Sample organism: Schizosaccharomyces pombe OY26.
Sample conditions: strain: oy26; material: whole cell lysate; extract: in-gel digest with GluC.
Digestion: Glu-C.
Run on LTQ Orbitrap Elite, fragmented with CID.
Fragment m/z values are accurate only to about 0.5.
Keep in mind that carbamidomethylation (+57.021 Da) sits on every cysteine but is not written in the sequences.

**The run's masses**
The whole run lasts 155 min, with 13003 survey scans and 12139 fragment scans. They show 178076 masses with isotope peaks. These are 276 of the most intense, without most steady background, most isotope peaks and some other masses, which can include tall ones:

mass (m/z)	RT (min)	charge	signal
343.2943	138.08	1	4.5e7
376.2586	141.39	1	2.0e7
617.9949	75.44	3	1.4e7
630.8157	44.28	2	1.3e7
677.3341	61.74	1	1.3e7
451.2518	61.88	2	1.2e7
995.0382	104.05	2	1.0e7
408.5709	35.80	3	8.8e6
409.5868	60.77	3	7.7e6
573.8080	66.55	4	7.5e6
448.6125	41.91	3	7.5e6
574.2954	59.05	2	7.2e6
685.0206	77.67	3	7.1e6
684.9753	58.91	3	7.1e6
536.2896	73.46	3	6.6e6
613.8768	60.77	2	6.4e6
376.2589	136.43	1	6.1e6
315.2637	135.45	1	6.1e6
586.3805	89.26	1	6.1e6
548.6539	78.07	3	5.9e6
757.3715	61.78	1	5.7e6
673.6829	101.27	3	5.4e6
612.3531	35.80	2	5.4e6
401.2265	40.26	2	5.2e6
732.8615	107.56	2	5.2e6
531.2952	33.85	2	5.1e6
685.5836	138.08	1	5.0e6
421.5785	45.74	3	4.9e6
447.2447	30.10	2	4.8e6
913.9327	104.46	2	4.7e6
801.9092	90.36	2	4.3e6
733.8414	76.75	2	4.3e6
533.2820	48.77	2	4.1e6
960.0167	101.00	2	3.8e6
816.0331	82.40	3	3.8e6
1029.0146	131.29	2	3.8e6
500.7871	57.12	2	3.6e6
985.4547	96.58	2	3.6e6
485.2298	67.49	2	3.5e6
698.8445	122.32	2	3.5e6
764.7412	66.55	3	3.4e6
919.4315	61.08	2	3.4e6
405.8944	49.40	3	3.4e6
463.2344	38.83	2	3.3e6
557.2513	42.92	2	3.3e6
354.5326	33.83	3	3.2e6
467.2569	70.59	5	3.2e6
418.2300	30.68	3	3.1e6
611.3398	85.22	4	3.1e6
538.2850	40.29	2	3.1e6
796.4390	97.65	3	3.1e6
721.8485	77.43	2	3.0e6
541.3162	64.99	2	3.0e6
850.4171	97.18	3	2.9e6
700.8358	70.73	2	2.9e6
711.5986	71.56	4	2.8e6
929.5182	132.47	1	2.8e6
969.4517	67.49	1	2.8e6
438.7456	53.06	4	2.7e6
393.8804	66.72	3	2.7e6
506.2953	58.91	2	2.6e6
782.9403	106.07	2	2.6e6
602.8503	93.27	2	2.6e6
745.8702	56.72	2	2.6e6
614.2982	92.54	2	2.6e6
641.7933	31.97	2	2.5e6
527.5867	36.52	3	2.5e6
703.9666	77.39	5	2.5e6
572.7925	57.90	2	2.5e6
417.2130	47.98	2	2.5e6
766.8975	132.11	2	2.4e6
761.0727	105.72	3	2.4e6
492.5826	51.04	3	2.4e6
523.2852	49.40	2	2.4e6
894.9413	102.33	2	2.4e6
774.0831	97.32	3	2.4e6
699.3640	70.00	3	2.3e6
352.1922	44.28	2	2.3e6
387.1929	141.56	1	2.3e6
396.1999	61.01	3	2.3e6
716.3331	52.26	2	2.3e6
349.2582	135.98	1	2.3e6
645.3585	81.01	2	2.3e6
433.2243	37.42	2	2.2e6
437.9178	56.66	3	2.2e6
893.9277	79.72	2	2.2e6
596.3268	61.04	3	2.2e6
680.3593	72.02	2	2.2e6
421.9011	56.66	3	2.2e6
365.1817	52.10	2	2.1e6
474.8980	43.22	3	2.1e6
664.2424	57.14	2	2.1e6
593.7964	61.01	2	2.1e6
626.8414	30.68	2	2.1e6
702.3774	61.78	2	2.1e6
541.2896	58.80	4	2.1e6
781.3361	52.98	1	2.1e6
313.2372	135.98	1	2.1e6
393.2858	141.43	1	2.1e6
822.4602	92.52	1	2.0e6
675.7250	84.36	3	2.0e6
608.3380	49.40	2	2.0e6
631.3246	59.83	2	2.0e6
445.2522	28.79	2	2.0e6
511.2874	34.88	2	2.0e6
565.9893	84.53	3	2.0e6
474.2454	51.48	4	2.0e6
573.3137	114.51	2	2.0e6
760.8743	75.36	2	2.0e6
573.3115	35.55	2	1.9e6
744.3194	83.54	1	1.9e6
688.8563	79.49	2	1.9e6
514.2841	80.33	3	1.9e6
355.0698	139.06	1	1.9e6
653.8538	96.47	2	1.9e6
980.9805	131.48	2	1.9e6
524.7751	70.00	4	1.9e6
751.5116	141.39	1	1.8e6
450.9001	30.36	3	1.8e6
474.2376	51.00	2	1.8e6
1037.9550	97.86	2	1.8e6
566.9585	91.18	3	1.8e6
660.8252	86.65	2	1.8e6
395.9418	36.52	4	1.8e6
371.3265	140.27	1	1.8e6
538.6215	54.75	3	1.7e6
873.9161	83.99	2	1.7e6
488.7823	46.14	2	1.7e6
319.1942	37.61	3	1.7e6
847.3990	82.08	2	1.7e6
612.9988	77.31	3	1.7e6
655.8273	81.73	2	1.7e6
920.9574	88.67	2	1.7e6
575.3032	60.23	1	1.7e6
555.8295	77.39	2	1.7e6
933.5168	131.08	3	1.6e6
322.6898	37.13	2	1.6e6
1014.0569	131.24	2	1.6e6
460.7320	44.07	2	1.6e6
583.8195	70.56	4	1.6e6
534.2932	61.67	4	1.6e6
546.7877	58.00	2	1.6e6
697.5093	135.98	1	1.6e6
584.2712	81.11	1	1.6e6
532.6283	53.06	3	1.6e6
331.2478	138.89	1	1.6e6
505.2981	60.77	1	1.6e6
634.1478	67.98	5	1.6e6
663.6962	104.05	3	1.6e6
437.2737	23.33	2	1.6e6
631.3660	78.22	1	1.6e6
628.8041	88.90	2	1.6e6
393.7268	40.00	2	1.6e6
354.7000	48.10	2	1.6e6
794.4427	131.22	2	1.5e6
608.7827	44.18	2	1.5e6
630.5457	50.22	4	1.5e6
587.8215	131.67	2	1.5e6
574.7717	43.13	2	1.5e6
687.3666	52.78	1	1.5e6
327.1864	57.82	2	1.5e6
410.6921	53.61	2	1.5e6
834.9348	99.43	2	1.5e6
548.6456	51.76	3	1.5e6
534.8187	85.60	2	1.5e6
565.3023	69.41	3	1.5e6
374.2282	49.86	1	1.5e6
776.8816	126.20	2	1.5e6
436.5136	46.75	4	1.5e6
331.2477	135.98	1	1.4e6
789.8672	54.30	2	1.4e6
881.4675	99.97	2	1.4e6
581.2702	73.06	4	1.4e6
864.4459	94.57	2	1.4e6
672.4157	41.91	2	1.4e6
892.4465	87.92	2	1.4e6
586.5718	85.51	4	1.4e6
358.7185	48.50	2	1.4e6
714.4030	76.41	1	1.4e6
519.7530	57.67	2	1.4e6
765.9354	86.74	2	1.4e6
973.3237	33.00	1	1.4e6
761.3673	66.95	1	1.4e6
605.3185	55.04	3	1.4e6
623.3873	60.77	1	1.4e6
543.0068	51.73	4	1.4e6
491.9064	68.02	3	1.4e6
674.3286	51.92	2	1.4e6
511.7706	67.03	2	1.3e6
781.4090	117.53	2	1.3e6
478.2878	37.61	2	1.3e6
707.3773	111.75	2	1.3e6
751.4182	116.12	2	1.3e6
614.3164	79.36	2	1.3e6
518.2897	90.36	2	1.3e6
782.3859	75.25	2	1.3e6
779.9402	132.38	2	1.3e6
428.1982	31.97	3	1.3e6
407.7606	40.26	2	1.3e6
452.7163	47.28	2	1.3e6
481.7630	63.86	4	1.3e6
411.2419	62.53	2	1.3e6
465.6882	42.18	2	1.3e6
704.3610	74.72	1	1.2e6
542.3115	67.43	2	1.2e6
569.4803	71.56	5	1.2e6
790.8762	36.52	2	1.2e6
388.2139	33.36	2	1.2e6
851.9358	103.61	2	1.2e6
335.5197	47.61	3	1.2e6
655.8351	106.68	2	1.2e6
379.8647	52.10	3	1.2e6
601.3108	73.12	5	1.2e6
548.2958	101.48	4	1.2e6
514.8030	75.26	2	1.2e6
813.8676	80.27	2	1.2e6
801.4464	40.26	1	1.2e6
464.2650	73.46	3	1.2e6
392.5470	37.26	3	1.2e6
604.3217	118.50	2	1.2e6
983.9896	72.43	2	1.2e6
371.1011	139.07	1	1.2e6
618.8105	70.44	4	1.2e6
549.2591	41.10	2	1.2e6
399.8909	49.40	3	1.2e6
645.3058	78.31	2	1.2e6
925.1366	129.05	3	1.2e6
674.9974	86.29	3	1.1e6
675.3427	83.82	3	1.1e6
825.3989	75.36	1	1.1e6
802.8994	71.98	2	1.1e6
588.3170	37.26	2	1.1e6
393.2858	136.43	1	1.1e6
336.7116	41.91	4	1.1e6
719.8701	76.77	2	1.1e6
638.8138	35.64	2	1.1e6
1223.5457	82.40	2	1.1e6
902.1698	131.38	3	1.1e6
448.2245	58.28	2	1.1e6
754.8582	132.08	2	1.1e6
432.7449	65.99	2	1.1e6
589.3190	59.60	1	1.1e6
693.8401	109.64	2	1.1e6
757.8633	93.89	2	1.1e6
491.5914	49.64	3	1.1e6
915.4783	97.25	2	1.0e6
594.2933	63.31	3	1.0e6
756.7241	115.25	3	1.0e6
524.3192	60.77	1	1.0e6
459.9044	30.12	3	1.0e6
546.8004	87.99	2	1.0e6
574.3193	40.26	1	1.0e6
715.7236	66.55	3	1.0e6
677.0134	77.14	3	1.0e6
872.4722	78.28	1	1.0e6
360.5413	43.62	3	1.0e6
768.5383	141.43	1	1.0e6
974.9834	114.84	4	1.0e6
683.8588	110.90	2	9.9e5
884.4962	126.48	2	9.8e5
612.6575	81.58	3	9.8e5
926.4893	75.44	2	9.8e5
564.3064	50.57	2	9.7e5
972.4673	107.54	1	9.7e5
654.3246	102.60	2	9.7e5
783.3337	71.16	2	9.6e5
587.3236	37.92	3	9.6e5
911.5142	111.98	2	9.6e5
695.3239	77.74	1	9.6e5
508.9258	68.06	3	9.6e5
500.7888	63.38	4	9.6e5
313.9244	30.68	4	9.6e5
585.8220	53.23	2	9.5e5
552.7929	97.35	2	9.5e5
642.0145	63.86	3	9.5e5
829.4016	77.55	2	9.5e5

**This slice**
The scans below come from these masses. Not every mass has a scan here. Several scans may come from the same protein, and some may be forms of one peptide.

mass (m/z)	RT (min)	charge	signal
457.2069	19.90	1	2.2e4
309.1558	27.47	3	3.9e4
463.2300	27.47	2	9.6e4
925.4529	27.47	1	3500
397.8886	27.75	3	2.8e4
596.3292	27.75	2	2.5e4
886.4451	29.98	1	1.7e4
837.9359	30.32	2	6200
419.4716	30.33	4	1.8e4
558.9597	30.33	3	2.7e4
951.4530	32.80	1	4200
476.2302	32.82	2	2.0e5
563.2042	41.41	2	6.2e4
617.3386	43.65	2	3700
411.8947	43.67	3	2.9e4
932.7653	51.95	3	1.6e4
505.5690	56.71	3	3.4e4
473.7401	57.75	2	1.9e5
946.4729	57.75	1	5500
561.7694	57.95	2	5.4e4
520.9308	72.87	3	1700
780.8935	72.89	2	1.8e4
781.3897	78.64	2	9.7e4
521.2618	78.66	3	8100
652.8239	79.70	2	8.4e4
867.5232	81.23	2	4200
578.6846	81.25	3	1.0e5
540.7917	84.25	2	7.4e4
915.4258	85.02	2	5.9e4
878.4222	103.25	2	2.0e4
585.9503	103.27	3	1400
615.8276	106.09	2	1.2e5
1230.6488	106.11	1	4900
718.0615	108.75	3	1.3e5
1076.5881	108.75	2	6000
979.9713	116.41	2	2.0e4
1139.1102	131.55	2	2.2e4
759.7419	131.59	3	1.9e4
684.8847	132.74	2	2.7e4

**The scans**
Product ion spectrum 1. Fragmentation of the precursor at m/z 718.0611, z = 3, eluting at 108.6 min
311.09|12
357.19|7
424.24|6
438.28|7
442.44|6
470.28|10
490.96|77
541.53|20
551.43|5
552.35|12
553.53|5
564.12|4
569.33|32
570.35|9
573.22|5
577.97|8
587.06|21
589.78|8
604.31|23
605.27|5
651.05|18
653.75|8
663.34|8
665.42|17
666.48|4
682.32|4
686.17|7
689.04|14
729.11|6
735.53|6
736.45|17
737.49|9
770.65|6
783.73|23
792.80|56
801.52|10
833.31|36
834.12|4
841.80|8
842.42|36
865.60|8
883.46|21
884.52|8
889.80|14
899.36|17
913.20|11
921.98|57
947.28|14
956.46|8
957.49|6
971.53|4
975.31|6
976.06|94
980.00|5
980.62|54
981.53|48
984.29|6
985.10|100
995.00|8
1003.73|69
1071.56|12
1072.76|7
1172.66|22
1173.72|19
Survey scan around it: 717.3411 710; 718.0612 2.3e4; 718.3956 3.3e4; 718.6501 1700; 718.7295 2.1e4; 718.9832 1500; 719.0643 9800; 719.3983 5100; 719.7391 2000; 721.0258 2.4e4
Fragment matches: 311.09 y2, 424.24 y3, 552.35 y4, 665.42 y5, 736.45 y6, 883.46 y7, 980.62 y8, 490.96 y8²⁺, 541.53 y9²⁺, 792.80 y13²⁺, 842.42 y14²⁺, 956.46 y16²⁺, 357.19 b4, 470.28 b5, 569.33 b6, 1071.56 b10, 1172.66 b11, 587.06 b11²⁺, 921.98 b17²⁺, 947.28 y16-H2O²⁺, 551.43 b6-H2O, 577.97 b11-H2O²⁺, 735.53 b14-H2O²⁺, 553.53 y4 13C, 570.35 b6 13C, 666.48 y5 13C, 737.49 y6 13C, 884.52 y7 13C, 1072.76 b10 13C, 1173.72 b11 13C
Rank 1: ALGDLVKPYNTPFALKIYE [confident]
From: Probable clathrin heavy chain (chc1, Q10161)

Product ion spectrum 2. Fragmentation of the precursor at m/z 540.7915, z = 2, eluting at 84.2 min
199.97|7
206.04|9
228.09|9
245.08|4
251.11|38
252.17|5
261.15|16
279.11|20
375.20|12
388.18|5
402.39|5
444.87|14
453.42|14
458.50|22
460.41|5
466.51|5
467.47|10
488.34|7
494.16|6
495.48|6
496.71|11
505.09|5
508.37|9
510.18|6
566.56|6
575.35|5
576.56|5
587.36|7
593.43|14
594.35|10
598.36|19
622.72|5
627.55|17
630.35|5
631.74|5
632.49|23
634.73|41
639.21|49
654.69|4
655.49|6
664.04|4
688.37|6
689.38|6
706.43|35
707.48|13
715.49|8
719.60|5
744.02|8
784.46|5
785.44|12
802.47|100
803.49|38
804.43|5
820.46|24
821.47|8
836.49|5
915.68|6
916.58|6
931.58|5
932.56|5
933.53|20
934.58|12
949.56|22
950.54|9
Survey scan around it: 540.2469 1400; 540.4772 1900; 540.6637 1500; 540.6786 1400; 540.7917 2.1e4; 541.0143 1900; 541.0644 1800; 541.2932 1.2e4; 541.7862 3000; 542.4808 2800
Fragment matches: 375.20 y3, 488.34 y4, 587.36 y5, 715.49 y6, 802.47 y7, 949.56 y8, 279.11 b2, 494.16 b4, 593.43 b5, 706.43 b6, 820.46 b7, 933.53 b8, 467.47 b8²⁺, 784.46 y7-H2O, 785.44 y7-NH3, 931.58 y8-H2O, 575.35 b5-H2O, 688.37 b6-H2O, 251.11 a2, 261.15 y2 or b2-H2O, 707.48 b6 13C, 803.49 y7 13C, 821.47 b7 13C, 934.58 b8 13C, 950.54 y8 13C
Rank 1: MFSKVLNLE [confident]
From: Probable clathrin heavy chain (chc1, Q10161)

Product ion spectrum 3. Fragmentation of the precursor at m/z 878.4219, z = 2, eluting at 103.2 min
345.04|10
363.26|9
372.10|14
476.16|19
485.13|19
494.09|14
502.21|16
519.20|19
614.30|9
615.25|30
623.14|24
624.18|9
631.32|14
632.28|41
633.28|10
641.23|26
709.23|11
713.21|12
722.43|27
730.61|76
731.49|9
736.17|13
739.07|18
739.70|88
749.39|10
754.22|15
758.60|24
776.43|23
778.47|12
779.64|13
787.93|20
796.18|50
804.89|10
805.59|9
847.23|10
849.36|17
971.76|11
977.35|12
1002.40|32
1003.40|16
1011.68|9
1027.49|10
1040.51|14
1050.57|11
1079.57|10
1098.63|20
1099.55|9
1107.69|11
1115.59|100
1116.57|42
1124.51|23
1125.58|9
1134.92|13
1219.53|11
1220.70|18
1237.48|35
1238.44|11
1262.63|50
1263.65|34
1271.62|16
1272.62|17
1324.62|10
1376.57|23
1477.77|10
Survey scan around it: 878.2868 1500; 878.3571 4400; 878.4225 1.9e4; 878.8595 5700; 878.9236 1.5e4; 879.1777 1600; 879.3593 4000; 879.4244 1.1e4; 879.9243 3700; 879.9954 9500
Fragment matches: 494.09 y4, 641.23 y5, 754.22 y6, 1124.51 y9, 1271.62 y10, 372.10 b3, 485.13 b4, 632.28 b5, 1002.40 b8, 1115.59 b9, 1262.63 b10, 1376.57 b11, 1477.77 b12, 804.89 b13²⁺, 476.16 y4-H2O, 614.30 b5-H2O, 615.25 b5-NH3, 1098.63 b9-NH3, 633.28 b5 13C, 1003.40 b8 13C, 1099.55 b9-NH3 13C, 1116.57 b9 13C, 1125.58 y9 13C, 1263.65 b10 13C
Rank 1: DQQLFKNQIFNTME [confident]
From: Uncharacterized protein C4.03c (SPBC4.03c, Q9USS7)

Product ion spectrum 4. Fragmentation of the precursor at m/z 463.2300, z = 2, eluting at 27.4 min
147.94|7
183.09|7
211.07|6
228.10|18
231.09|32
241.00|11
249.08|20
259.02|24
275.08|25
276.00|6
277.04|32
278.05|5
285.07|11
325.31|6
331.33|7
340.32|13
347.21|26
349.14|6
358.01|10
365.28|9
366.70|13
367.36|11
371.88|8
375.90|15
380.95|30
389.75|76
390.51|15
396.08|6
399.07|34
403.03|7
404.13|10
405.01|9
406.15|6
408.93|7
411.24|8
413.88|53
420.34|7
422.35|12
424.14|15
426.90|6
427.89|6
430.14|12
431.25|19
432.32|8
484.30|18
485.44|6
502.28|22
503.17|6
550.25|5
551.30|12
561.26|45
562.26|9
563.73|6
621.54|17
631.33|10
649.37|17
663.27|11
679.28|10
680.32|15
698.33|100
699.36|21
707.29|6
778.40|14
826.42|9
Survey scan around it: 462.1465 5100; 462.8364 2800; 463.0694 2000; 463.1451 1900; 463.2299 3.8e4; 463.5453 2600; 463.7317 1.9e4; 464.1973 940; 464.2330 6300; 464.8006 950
Fragment matches: 147.94 y1, 277.04 y2, 424.14 y3, 561.26 y4, 698.33 y5, 826.42 y6, 413.88 y6²⁺, 228.10 b2, 365.28 b3, 502.28 b4, 649.37 b5, 778.40 b6, 389.75 b6²⁺, 680.32 y5-H2O, 211.07 b2-NH3, 347.21 b3-H2O, 484.30 b4-H2O, 631.33 b5-H2O, 485.44 b4-H2O 13C, 503.17 b4 13C, 562.26 y4 13C, 699.36 y5 13C
Rank 1: VKHHFEE [confident]
From: Cytochrome b-c1 complex subunit 6 (qcr6, O42932)

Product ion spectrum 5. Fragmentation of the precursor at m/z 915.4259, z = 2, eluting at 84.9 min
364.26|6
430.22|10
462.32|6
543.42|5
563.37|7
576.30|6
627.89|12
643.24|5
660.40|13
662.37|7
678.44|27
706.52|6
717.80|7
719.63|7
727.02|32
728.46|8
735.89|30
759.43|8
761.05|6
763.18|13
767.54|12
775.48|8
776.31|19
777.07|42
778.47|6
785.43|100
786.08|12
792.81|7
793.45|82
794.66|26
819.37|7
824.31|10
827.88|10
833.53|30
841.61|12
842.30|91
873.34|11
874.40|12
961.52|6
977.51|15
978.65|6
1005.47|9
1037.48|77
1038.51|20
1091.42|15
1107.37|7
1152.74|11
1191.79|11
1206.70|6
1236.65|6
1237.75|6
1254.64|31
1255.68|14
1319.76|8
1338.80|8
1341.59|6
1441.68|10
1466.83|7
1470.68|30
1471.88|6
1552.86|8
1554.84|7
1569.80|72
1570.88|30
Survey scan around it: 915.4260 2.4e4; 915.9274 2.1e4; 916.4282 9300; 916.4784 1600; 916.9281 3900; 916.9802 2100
Fragment matches: 576.30 y5, 1037.48 y9, 1152.74 y10, 1338.80 y12, 1466.83 y13, 364.26 b3, 563.37 b5, 678.44 b6, 793.45 b7, 977.51 b9, 1091.42 b10, 1254.64 b11, 627.89 b11²⁺, 1341.59 b12, 1470.68 b13, 735.89 b13²⁺, 1569.80 b14, 785.43 b14²⁺, 842.30 b15²⁺, 660.40 b6-H2O, 775.48 b7-H2O, 776.31 b7-NH3, 1236.65 b11-H2O, 978.65 b9 13C, 1038.51 y9 13C, 1255.68 b11 13C, 1471.88 b13 13C, 1570.88 b14 13C
Rank 1: SYLKADDPSNYSEVIE [confident]
From: Probable clathrin heavy chain (chc1, Q10161)

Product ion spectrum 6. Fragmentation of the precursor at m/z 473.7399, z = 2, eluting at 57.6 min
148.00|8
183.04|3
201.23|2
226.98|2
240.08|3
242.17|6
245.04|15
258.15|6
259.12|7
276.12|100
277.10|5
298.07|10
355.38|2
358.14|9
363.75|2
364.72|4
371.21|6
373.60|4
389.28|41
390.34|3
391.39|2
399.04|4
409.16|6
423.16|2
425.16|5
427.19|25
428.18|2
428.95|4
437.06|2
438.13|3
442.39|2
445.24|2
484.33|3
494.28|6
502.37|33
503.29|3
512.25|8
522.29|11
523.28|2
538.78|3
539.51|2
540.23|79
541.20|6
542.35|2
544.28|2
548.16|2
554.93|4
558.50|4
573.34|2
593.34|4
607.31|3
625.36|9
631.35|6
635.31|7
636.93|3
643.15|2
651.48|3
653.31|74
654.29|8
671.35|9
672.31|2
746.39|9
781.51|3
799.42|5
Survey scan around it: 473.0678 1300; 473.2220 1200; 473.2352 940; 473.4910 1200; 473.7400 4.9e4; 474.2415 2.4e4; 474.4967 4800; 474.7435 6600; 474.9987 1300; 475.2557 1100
Fragment matches: 148.00 y1, 276.12 y2, 389.28 y3, 502.37 y4, 631.35 y5, 746.39 y6, 445.24 b4, 671.35 b6, 258.15 y2-H2O, 259.12 y2-NH3, 371.21 y3-H2O, 484.33 y4-H2O, 183.04 b2-H2O, 298.07 b3-H2O, 427.19 b4-H2O, 540.23 b5-H2O, 653.31 b6-H2O, 390.34 y3 13C, 428.18 b4-H2O 13C, 503.29 y4 13C, 541.20 b5-H2O 13C, 654.29 b6-H2O 13C, 672.31 b6 13C
Rank 1: EADELIKE [fairly confident]
From: Cytochrome b-c1 complex subunit 6 (qcr6, O42932)

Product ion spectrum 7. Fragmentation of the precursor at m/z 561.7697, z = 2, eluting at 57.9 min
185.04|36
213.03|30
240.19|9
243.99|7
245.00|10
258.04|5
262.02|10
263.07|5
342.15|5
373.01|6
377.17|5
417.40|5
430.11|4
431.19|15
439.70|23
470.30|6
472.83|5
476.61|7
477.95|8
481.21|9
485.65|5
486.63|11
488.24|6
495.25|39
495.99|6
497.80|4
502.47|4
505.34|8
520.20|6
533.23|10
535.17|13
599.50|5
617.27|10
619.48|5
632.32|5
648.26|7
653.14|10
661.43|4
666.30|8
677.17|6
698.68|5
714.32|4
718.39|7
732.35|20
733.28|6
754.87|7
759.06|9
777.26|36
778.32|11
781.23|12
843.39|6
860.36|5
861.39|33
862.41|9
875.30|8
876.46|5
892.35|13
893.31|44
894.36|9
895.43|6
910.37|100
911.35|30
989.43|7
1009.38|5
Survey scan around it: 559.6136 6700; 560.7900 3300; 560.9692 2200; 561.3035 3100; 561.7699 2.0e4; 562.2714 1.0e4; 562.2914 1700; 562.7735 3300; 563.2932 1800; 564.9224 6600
Fragment matches: 262.02 y2, 653.14 y5, 781.23 y6, 910.37 y7, 1009.38 y8, 505.34 y8²⁺, 213.03 b2, 342.15 b3, 470.30 b4, 617.27 b5, 732.35 b6, 861.39 b7, 431.19 b7²⁺, 989.43 b8, 495.25 b8²⁺, 243.99 y2-H2O, 245.00 y2-NH3, 373.01 y3-H2O, 892.35 y7-H2O, 893.31 y7-NH3, 714.32 b6-H2O, 843.39 b7-H2O, 185.04 a2, 733.28 b6 13C, 862.41 b7 13C, 894.36 y7-NH3 13C, 911.35 y7 13C
Rank 1: LVEKFDEQD [fairly confident]
From: Nascent polypeptide-associated complex subunit beta (btf3, Q92371)

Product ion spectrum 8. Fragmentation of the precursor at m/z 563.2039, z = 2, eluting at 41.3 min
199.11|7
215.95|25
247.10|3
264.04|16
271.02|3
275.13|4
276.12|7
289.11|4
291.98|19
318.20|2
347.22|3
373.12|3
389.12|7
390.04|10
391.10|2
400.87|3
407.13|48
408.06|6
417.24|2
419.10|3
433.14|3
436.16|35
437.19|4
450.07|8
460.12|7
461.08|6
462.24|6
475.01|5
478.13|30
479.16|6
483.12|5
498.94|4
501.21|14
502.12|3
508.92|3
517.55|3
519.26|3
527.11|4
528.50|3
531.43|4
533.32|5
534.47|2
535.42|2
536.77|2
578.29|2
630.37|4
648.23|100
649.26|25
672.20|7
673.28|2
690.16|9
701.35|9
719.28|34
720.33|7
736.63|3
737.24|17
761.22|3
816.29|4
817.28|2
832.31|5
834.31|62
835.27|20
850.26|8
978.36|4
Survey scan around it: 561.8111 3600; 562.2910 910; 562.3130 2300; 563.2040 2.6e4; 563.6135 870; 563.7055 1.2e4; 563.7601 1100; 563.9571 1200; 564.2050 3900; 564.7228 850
Fragment matches: 276.12 y2, 436.16 y3, 648.23 y5, 719.28 y6, 834.31 y7, 291.98 b2, 407.13 b3, 478.13 b4, 690.16 b6, 850.26 b7, 978.36 b8, 419.10 y3-NH3, 701.35 y6-H2O, 816.29 y7-H2O, 389.12 b3-H2O, 390.04 b3-NH3, 460.12 b4-H2O, 672.20 b6-H2O, 832.31 b7-H2O, 264.04 a2, 391.10 b3-NH3 13C, 408.06 b3 13C, 437.19 y3 13C, 479.16 b4 13C, 649.26 y5 13C, 673.28 b6-H2O 13C, 720.33 y6 13C, 835.27 y7 13C
Rank 1: CMDAPDCKE [confident]
From: Cytochrome b-c1 complex subunit 6 (qcr6, O42932)

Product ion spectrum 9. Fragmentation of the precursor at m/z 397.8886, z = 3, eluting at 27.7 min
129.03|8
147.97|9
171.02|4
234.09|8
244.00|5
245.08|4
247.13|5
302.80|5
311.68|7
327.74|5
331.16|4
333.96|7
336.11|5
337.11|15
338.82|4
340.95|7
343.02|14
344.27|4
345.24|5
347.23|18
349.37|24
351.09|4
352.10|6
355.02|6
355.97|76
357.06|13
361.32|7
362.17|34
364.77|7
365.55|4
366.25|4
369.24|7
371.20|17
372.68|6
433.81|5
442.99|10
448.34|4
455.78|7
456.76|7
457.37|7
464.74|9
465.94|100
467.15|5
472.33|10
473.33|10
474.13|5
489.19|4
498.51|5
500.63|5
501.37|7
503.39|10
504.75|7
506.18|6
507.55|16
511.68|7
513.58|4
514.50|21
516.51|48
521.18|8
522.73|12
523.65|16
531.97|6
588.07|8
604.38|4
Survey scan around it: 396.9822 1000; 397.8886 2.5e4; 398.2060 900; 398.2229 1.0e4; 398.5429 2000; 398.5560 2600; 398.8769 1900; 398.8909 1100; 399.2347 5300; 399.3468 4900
Fragment matches: 147.97 y1, 247.13 y2, 503.39 y4, 604.38 y5, 465.94 y8²⁺, 516.51 y9²⁺, 489.19 b4, 473.33 b8²⁺, 522.73 b9²⁺
Rank 1: CTARVTKKVE [confident]
From: Cytochrome b-c1 complex subunit 6 (qcr6, O42932)

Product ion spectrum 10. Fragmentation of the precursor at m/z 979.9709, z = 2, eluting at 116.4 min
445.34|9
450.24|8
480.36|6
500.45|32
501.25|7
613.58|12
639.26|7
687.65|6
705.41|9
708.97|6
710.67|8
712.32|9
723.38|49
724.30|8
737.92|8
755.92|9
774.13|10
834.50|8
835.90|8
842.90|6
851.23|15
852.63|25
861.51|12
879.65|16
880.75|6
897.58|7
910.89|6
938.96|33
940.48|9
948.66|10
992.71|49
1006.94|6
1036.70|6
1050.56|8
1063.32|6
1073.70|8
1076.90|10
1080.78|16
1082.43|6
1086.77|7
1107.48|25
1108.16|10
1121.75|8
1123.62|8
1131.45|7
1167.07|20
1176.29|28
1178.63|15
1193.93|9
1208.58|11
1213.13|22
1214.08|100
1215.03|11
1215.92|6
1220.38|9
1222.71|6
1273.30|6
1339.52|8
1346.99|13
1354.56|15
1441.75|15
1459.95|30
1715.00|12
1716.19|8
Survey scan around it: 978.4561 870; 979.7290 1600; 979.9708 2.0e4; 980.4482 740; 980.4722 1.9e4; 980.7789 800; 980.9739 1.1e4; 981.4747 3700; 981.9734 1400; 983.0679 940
Fragment matches: 500.45 y5, 613.58 y6, 852.63 y9, 1080.78 y11, 1193.93 y12, 879.65 b8, 992.71 b9, 1459.95 b14, 1715.00 b17, 861.51 b8-H2O, 501.25 y5 13C, 880.75 b8 13C, 1716.19 b17 13C
Rank 1: SFSNDTNLLDPAALPSAPE [fairly confident]
From: Uncharacterized protein C4.03c (SPBC4.03c, Q9USS7)

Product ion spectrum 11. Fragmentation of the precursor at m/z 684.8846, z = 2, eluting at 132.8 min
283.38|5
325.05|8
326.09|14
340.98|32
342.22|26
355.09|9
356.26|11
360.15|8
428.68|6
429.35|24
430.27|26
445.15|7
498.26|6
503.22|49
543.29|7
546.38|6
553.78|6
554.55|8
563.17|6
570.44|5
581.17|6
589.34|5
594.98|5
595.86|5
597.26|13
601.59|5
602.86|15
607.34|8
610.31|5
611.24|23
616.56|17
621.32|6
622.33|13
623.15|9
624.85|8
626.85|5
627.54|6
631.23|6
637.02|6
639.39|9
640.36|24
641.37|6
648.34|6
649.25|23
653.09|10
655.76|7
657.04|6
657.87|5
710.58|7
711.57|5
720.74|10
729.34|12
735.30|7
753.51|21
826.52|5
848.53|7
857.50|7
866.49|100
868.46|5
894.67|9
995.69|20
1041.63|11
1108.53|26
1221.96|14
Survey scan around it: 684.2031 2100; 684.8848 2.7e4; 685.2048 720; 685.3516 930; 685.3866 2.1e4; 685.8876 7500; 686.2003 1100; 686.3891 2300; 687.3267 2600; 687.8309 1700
Fragment matches: 503.22 y4, 616.56 y5, 729.34 y6, 857.50 y7, 1041.63 y9, 640.36 b6, 753.51 b7, 866.49 b8, 995.69 b9, 1108.53 b10, 1221.96 b11, 356.26 y3-H2O, 622.33 b6-H2O, 735.30 b7-H2O, 848.53 b8-H2O, 641.37 b6 13C
Rank 1: VDLPSQLIELLE [confident]
From: Probable clathrin heavy chain (chc1, Q10161)

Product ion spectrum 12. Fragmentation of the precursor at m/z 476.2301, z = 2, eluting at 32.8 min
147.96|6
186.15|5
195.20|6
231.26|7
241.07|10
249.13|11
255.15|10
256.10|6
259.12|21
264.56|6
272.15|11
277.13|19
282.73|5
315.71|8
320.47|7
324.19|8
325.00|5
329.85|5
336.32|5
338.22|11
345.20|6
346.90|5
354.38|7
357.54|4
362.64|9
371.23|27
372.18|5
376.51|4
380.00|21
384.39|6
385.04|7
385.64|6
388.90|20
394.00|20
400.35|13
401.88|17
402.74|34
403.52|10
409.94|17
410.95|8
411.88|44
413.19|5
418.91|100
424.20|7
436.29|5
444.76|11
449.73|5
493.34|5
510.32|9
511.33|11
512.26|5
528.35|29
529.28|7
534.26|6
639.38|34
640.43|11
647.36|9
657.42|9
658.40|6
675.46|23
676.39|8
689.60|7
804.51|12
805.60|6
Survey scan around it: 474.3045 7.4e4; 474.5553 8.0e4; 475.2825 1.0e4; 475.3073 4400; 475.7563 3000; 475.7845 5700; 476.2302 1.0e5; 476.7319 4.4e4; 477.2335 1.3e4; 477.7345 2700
Fragment matches: 277.13 y2, 424.20 y3, 418.91 y6²⁺, 272.15 b2, 400.35 b3, 528.35 b4, 675.46 b5, 338.22 b5²⁺, 804.51 b6, 402.74 b6²⁺, 259.12 y2-H2O, 534.26 y4-H2O, 255.15 b2-NH3, 510.32 b4-H2O, 511.33 b4-NH3, 657.42 b5-H2O, 512.26 b4-NH3 13C, 529.28 b4 13C, 676.39 b5 13C, 805.60 b6 13C
Rank 1: DRKQFEE [confident]
From: Cytochrome b-c1 complex subunit 6 (qcr6, O42932)

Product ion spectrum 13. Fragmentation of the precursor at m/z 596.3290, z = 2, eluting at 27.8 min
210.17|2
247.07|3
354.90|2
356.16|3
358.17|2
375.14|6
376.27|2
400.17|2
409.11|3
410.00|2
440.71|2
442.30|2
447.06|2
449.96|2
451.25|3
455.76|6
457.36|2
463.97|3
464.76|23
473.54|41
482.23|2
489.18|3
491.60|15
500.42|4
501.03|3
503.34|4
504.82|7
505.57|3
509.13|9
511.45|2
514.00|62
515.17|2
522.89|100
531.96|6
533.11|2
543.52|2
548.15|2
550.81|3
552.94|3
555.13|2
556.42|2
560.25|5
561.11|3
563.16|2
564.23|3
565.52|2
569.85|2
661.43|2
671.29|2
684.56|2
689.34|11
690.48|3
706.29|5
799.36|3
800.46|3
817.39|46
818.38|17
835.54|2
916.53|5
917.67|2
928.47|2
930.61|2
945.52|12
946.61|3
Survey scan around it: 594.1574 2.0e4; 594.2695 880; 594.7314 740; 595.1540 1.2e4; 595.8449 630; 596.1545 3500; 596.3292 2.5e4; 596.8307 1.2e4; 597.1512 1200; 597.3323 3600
Same neutral mass as scan 9, at another charge and at about the same time. Shared peaks include that scan's b4, b8²⁺, b9²⁺, y2 and y4.
Fragment matches: 247.07 y2, 375.14 y3, 503.34 y4, 489.18 b4, 689.34 b6, 817.39 b7, 945.52 b8, 473.54 b8²⁺, 522.89 b9²⁺, 358.17 y3-NH3, 799.36 b7-H2O, 800.46 b7-NH3, 928.47 b8-NH3, 514.00 b9-H2O²⁺, 560.25 a5, 376.27 y3 13C, 690.48 b6 13C, 818.38 b7 13C, 946.61 b8 13C
Rank 1: CTARVTKKVE [confident]
From: Cytochrome b-c1 complex subunit 6 (qcr6, O42932)

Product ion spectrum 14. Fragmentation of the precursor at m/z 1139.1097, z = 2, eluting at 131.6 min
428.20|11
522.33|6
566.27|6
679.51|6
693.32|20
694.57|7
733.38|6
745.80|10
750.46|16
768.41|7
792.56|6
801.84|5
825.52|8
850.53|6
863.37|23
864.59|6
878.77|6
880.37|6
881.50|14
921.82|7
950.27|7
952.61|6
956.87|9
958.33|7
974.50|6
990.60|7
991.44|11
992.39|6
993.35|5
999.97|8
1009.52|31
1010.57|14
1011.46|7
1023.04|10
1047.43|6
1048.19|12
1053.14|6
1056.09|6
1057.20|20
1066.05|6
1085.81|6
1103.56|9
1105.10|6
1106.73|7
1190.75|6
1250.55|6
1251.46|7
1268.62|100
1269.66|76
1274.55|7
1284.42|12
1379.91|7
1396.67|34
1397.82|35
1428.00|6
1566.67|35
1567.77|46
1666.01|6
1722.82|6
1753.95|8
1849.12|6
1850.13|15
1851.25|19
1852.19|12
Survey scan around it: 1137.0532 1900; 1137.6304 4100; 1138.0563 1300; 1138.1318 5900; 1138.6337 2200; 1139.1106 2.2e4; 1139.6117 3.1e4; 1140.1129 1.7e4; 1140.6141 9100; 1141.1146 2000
Fragment matches: 850.53 y8, 1268.62 y12, 1396.67 y13, 1566.67 y15, 768.41 b8, 881.50 b9, 1009.52 b10, 1106.73 b11, 1250.55 y12-H2O, 1251.46 y12-NH3, 693.32 b7-H2O, 750.46 b8-H2O, 863.37 b9-H2O, 991.44 b10-H2O, 1010.57 b10 13C, 1269.66 y12 13C, 1397.82 y13 13C
Rank 1: VLQLASVGIQPSSFGFANVTLE [fairly confident]
From: Probable clathrin heavy chain (chc1, Q10161)

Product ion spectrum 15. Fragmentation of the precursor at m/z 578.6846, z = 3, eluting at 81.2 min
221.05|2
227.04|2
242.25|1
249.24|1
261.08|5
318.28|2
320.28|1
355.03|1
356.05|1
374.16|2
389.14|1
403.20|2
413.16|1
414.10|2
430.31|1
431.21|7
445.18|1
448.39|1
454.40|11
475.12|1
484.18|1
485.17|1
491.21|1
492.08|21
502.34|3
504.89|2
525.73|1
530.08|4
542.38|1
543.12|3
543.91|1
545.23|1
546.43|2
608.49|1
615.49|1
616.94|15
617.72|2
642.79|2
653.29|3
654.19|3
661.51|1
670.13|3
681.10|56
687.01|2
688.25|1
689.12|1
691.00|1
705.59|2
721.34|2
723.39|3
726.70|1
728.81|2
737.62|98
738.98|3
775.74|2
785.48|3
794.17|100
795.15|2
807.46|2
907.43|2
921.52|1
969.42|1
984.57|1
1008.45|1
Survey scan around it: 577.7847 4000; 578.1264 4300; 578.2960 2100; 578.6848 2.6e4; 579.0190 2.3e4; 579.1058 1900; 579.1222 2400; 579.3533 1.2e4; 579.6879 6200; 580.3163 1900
Fragment matches: 261.08 y2, 374.16 y3, 502.34 y4, 775.74 y13²⁺, 616.94 b11²⁺, 681.10 b12²⁺, 454.40 b12³⁺, 737.62 b13²⁺, 492.08 b13³⁺, 794.17 b14²⁺
Rank 1: LARPVLAQNRIQLLE [confident]
From: Probable clathrin heavy chain (chc1, Q10161)

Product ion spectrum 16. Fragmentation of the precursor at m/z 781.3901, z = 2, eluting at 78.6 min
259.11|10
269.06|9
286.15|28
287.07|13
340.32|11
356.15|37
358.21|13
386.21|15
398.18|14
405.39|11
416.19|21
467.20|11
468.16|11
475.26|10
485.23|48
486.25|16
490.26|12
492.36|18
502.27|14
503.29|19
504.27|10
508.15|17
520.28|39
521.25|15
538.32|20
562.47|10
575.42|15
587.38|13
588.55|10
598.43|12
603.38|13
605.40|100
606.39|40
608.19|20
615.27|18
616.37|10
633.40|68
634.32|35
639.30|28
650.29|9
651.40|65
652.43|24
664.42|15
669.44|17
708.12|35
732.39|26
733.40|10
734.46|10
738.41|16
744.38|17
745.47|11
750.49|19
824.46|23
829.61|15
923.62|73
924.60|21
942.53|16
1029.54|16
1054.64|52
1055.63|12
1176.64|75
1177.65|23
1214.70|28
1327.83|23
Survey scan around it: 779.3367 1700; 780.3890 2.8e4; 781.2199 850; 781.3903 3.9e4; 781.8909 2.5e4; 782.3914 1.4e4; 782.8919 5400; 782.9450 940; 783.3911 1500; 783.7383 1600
Fragment matches: 508.15 y4, 639.30 y5, 738.41 y6, 1176.64 y10, 386.21 b4, 824.46 b8, 923.62 b9, 1054.64 b10, 1214.70 b11, 1327.83 b12, 708.12 b13²⁺, 490.26 y4-H2O, 259.11 a3, 358.21 a4, 924.60 b9 13C, 1055.63 b10 13C, 1177.65 y10 13C
Rank 1: TANVPNKVVMCLSE [confident]
From: Probable clathrin heavy chain (chc1, Q10161)

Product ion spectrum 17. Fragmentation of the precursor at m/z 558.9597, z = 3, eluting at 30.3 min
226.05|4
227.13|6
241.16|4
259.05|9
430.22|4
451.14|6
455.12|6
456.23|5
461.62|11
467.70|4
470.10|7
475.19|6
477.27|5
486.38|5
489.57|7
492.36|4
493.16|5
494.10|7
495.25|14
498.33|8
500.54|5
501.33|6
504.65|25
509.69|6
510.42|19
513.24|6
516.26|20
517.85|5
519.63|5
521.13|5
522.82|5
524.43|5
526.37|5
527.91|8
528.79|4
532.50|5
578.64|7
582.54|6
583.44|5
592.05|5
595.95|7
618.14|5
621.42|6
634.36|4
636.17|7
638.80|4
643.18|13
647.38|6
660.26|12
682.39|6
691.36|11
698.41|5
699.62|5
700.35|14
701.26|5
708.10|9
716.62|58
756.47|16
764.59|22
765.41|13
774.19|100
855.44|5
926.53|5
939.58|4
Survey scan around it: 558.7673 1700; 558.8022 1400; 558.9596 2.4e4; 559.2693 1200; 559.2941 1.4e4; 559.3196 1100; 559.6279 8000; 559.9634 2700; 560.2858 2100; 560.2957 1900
Fragment matches: 493.16 y4, 621.42 y5, 595.95 y10²⁺, 660.26 y11²⁺, 716.62 y12²⁺, 774.19 y13²⁺, 516.26 y13³⁺, 756.47 b6, 527.91 b9²⁺, 700.35 b12²⁺, 764.59 b13²⁺, 259.05 y2-H2O, 475.19 y4-H2O, 227.13 b2-NH3, 510.42 y13-H2O³⁺ or b13³⁺, 691.36 b12-NH3²⁺ or b12-H2O²⁺
Rank 1: KDLKDRQAVKSEEE [confident]
From: Probable clathrin heavy chain (chc1, Q10161)

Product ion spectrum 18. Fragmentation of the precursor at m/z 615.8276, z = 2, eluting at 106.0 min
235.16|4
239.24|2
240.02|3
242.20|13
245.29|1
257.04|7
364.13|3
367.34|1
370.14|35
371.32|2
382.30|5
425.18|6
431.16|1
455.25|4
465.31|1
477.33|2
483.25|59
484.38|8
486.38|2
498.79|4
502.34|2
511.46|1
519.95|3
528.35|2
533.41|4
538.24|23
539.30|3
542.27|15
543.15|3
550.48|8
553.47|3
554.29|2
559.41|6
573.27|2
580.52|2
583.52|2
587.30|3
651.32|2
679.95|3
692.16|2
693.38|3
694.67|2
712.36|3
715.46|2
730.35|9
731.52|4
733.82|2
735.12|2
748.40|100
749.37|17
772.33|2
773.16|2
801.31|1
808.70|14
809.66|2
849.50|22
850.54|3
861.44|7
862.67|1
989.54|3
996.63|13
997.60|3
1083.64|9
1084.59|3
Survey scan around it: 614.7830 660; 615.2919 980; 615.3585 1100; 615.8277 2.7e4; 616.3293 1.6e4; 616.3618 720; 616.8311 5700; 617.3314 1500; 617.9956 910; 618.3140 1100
Fragment matches: 235.16 y2, 382.30 y3, 538.24 y4, 748.40 y6, 861.44 y7, 989.54 y8, 559.41 y9²⁺, 242.20 b2, 370.14 b3, 483.25 b4, 693.38 b6, 849.50 b7, 996.63 b8, 1083.64 b9, 542.27 b9²⁺, 364.13 y3-H2O, 730.35 y6-H2O, 455.25 a4, 371.32 b3 13C, 484.38 b4 13C, 539.30 y4 13C, 731.52 y6-H2O 13C, 749.37 y6 13C, 850.54 b7 13C, 997.60 b8 13C, 1084.59 b9 13C
Rank 1: [+42.0106]-AQQLPIRFSE [confident]
From: Probable clathrin heavy chain (chc1, Q10161)

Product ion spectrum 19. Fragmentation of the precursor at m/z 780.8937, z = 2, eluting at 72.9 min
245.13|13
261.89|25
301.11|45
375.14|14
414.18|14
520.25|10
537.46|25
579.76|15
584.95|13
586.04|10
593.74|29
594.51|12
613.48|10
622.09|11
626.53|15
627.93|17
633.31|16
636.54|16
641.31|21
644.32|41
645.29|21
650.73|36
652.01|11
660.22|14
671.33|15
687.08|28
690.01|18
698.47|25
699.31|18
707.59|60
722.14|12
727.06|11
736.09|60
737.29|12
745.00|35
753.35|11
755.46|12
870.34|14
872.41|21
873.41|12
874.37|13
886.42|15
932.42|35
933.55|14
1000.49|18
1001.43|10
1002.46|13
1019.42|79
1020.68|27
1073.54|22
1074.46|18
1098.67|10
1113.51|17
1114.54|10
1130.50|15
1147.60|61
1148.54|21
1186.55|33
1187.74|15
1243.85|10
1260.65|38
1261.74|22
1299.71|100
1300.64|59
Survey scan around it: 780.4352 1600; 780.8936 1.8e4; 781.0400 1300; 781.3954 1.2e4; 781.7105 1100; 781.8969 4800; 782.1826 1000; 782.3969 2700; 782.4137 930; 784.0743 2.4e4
Fragment matches: 375.14 y3, 644.32 y5, 932.42 y7, 1019.42 y8, 1147.60 y9, 1260.65 y10, 301.11 b3, 414.18 b4, 1073.54 b9, 1186.55 b10, 1299.71 b11, 707.59 b12²⁺, 1002.46 y8-NH3, 1130.50 y9-NH3, 645.29 y5 13C, 933.55 y7 13C, 1074.46 b9 13C, 1148.54 y9 13C, 1187.74 b10 13C, 1261.74 y10 13C, 1300.64 b11 13C
Rank 1: NSVIQSCQRLLNE [confident]
From: Vesicle transport v-SNARE protein vti1 (vti1, P78768)

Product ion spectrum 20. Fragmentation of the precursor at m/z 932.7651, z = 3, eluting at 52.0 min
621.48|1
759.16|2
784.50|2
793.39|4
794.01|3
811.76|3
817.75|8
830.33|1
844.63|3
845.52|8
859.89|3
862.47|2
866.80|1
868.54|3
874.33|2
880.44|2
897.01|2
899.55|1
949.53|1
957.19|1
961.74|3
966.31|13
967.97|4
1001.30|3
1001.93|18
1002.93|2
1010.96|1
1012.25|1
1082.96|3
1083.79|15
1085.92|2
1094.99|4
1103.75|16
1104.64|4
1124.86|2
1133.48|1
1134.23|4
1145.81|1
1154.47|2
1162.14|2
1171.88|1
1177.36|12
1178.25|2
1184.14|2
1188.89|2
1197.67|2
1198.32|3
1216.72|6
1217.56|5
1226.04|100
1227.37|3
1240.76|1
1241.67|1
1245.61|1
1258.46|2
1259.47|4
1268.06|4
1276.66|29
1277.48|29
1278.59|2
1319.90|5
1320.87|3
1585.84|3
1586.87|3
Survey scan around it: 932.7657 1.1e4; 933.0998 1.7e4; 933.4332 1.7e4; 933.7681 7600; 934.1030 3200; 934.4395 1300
Fragment matches: 966.31 y18²⁺, 1001.93 y19²⁺, 1082.96 y20²⁺, 1177.36 y22²⁺, 1226.04 y23²⁺, 817.75 y23³⁺, 1319.90 y25²⁺, 1216.72 y23-H2O²⁺
Rank 1: ASSTPSTYATPSRPTAQKSETSEGEPE [fairly confident]
From: Bouquet formation protein 4 (bqt4, O60158)

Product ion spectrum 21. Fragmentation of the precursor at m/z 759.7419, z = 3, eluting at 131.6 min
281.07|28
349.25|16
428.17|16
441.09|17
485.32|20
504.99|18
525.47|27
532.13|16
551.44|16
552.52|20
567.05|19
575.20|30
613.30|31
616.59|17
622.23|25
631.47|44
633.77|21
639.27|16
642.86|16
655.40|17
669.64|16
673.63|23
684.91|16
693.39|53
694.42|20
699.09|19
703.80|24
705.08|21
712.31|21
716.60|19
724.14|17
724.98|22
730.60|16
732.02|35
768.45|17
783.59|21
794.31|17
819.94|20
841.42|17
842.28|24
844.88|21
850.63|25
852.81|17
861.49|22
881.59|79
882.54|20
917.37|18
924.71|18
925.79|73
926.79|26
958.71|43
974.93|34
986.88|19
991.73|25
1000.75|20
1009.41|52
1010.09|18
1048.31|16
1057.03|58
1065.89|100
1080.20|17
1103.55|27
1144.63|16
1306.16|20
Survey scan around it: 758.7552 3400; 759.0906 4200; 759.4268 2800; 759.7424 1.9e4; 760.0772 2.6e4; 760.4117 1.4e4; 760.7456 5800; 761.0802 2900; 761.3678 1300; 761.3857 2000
Same neutral mass as scan 14, in a different charge state and at about the same time. Recurring here: scan 14's b8, b9 and y8.
Fragment matches: 575.20 y5, 850.63 y8, 525.47 b5, 768.45 b8, 881.59 b9, 958.71 b19²⁺, 1009.41 b20²⁺, 1065.89 b21²⁺, 693.39 b7-H2O, 694.42 b7-H2O 13C, 882.54 b9 13C
Rank 1: VLQLASVGIQPSSFGFANVTLE [fairly confident]
From: Probable clathrin heavy chain (chc1, Q10161)

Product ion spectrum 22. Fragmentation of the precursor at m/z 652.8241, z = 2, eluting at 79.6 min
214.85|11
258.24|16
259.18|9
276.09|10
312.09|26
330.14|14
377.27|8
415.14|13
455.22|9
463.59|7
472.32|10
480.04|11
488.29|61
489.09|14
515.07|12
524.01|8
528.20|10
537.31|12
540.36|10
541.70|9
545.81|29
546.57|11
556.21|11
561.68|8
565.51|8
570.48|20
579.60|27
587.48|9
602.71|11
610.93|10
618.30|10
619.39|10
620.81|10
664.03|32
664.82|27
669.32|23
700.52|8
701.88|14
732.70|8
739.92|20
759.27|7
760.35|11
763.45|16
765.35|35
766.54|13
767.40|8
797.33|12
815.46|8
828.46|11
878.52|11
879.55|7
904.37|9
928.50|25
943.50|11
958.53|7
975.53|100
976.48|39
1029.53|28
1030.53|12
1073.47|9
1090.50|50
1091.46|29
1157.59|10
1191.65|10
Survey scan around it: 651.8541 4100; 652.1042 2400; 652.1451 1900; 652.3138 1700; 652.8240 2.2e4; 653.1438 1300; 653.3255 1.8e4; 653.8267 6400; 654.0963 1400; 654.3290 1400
Fragment matches: 276.09 y2, 377.27 y3, 765.35 y6, 878.52 y7, 975.53 y8, 488.29 y8²⁺, 1090.50 y9, 545.81 y9²⁺, 1191.65 y10, 330.14 b3, 540.36 b5, 669.32 b6, 797.33 b7, 928.50 b8, 1029.53 b9, 1157.59 b10, 618.30 y5-H2O, 958.53 y8-NH3, 1073.47 y9-NH3, 312.09 b3-H2O, 766.54 y6 13C, 879.55 y7 13C, 976.48 y8 13C, 1030.53 b9 13C, 1091.46 y9 13C
Rank 1: ITDPLEKMTQE [confident]
From: Cytochrome b-c1 complex subunit 6 (qcr6, O42932)

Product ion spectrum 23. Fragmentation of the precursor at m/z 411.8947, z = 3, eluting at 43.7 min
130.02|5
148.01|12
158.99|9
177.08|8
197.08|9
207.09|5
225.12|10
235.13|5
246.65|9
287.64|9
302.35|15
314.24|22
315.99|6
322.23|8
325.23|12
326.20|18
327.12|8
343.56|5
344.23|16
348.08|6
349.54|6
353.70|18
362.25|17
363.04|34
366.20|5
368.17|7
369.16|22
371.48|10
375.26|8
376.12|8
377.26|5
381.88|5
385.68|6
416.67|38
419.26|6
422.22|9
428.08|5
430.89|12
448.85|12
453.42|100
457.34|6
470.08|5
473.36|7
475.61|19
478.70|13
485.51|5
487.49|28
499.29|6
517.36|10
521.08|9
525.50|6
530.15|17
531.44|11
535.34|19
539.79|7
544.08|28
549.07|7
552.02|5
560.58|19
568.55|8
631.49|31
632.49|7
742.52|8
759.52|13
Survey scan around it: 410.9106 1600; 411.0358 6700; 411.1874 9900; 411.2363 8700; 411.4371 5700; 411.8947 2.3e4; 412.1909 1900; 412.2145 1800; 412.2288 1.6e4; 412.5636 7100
Fragment matches: 148.01 y1, 631.49 y5, 759.52 y6, 549.07 y9²⁺, 225.12 b2, 362.25 b3, 302.35 b5²⁺, 430.89 b7²⁺, 487.49 b8²⁺, 544.08 b9²⁺, 363.04 b9³⁺, 207.09 b2-H2O, 457.34 b4-H2O, 632.49 y5 13C
Rank 1: HSHLQTRLLE [confident]
From: Probable clathrin heavy chain (chc1, Q10161)

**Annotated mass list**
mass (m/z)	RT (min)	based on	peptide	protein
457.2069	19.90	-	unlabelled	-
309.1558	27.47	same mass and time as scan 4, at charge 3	VKHHFEE	qcr6
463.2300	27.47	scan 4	VKHHFEE	qcr6
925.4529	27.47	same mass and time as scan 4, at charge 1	VKHHFEE	qcr6
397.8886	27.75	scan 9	CTARVTKKVE	qcr6
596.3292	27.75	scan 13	CTARVTKKVE	qcr6
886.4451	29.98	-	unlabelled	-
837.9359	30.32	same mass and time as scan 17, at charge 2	KDLKDRQAVKSEEE	chc1
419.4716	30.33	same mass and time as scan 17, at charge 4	KDLKDRQAVKSEEE	chc1
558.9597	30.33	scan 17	KDLKDRQAVKSEEE	chc1
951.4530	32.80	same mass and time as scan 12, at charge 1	DRKQFEE	qcr6
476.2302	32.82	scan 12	DRKQFEE	qcr6
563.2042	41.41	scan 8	CMDAPDCKE	qcr6
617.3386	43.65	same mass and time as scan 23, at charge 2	HSHLQTRLLE	chc1
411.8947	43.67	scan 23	HSHLQTRLLE	chc1
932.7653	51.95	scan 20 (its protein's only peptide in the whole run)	ASSTPSTYATPSRPTAQKSETSEGEPE	bqt4 (rests on one peptide)
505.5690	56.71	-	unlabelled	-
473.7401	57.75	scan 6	EADELIKE	qcr6
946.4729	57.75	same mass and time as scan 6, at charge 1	EADELIKE	qcr6
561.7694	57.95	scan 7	LVEKFDEQD	btf3
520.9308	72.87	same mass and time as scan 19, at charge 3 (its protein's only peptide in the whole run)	NSVIQSCQRLLNE	vti1 (rests on one peptide)
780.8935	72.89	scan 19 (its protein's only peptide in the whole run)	NSVIQSCQRLLNE	vti1 (rests on one peptide)
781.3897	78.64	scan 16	TANVPNKVVMCLSE	chc1
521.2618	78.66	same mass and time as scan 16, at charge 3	TANVPNKVVMCLSE	chc1
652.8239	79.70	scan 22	ITDPLEKMTQE	qcr6
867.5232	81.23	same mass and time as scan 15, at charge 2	LARPVLAQNRIQLLE	chc1
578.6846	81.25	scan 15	LARPVLAQNRIQLLE	chc1
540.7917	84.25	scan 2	MFSKVLNLE	chc1
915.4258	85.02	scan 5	SYLKADDPSNYSEVIE	chc1
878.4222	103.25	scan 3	DQQLFKNQIFNTME	SPBC4.03c
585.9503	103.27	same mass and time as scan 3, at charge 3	DQQLFKNQIFNTME	SPBC4.03c
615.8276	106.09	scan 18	[+42.0106]-AQQLPIRFSE	chc1
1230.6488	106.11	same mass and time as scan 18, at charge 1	[+42.0106]-AQQLPIRFSE	chc1
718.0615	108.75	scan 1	ALGDLVKPYNTPFALKIYE	chc1
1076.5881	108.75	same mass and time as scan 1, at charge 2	ALGDLVKPYNTPFALKIYE	chc1
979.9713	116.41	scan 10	SFSNDTNLLDPAALPSAPE	SPBC4.03c
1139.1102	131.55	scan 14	VLQLASVGIQPSSFGFANVTLE	chc1
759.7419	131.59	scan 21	VLQLASVGIQPSSFGFANVTLE	chc1
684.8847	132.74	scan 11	VDLPSQLIELLE	chc1

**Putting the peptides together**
- Scans 1, 2, 5, 11, 14, 15, 16, 17, 18, 21 and 23: 10 peptides of Probable clathrin heavy chain (chc1, Q10161). These scans cover residues 2-33, 433-447, 460-492, 574-583, 994-1005, 1123-1138 and 1601-1623 of its 1666 residues.
- Scans 3 and 10: 2 peptides of Uncharacterized protein C4.03c (SPBC4.03c, Q9USS7). These scans cover residues 105-123 and 128-141 of its 891 residues.
- Scans 4, 6, 8, 9, 12, 13 and 22: 6 peptides of Cytochrome b-c1 complex subunit 6 (qcr6, O42932). These scans cover residues 18-32 and 146-182 of its 214 residues.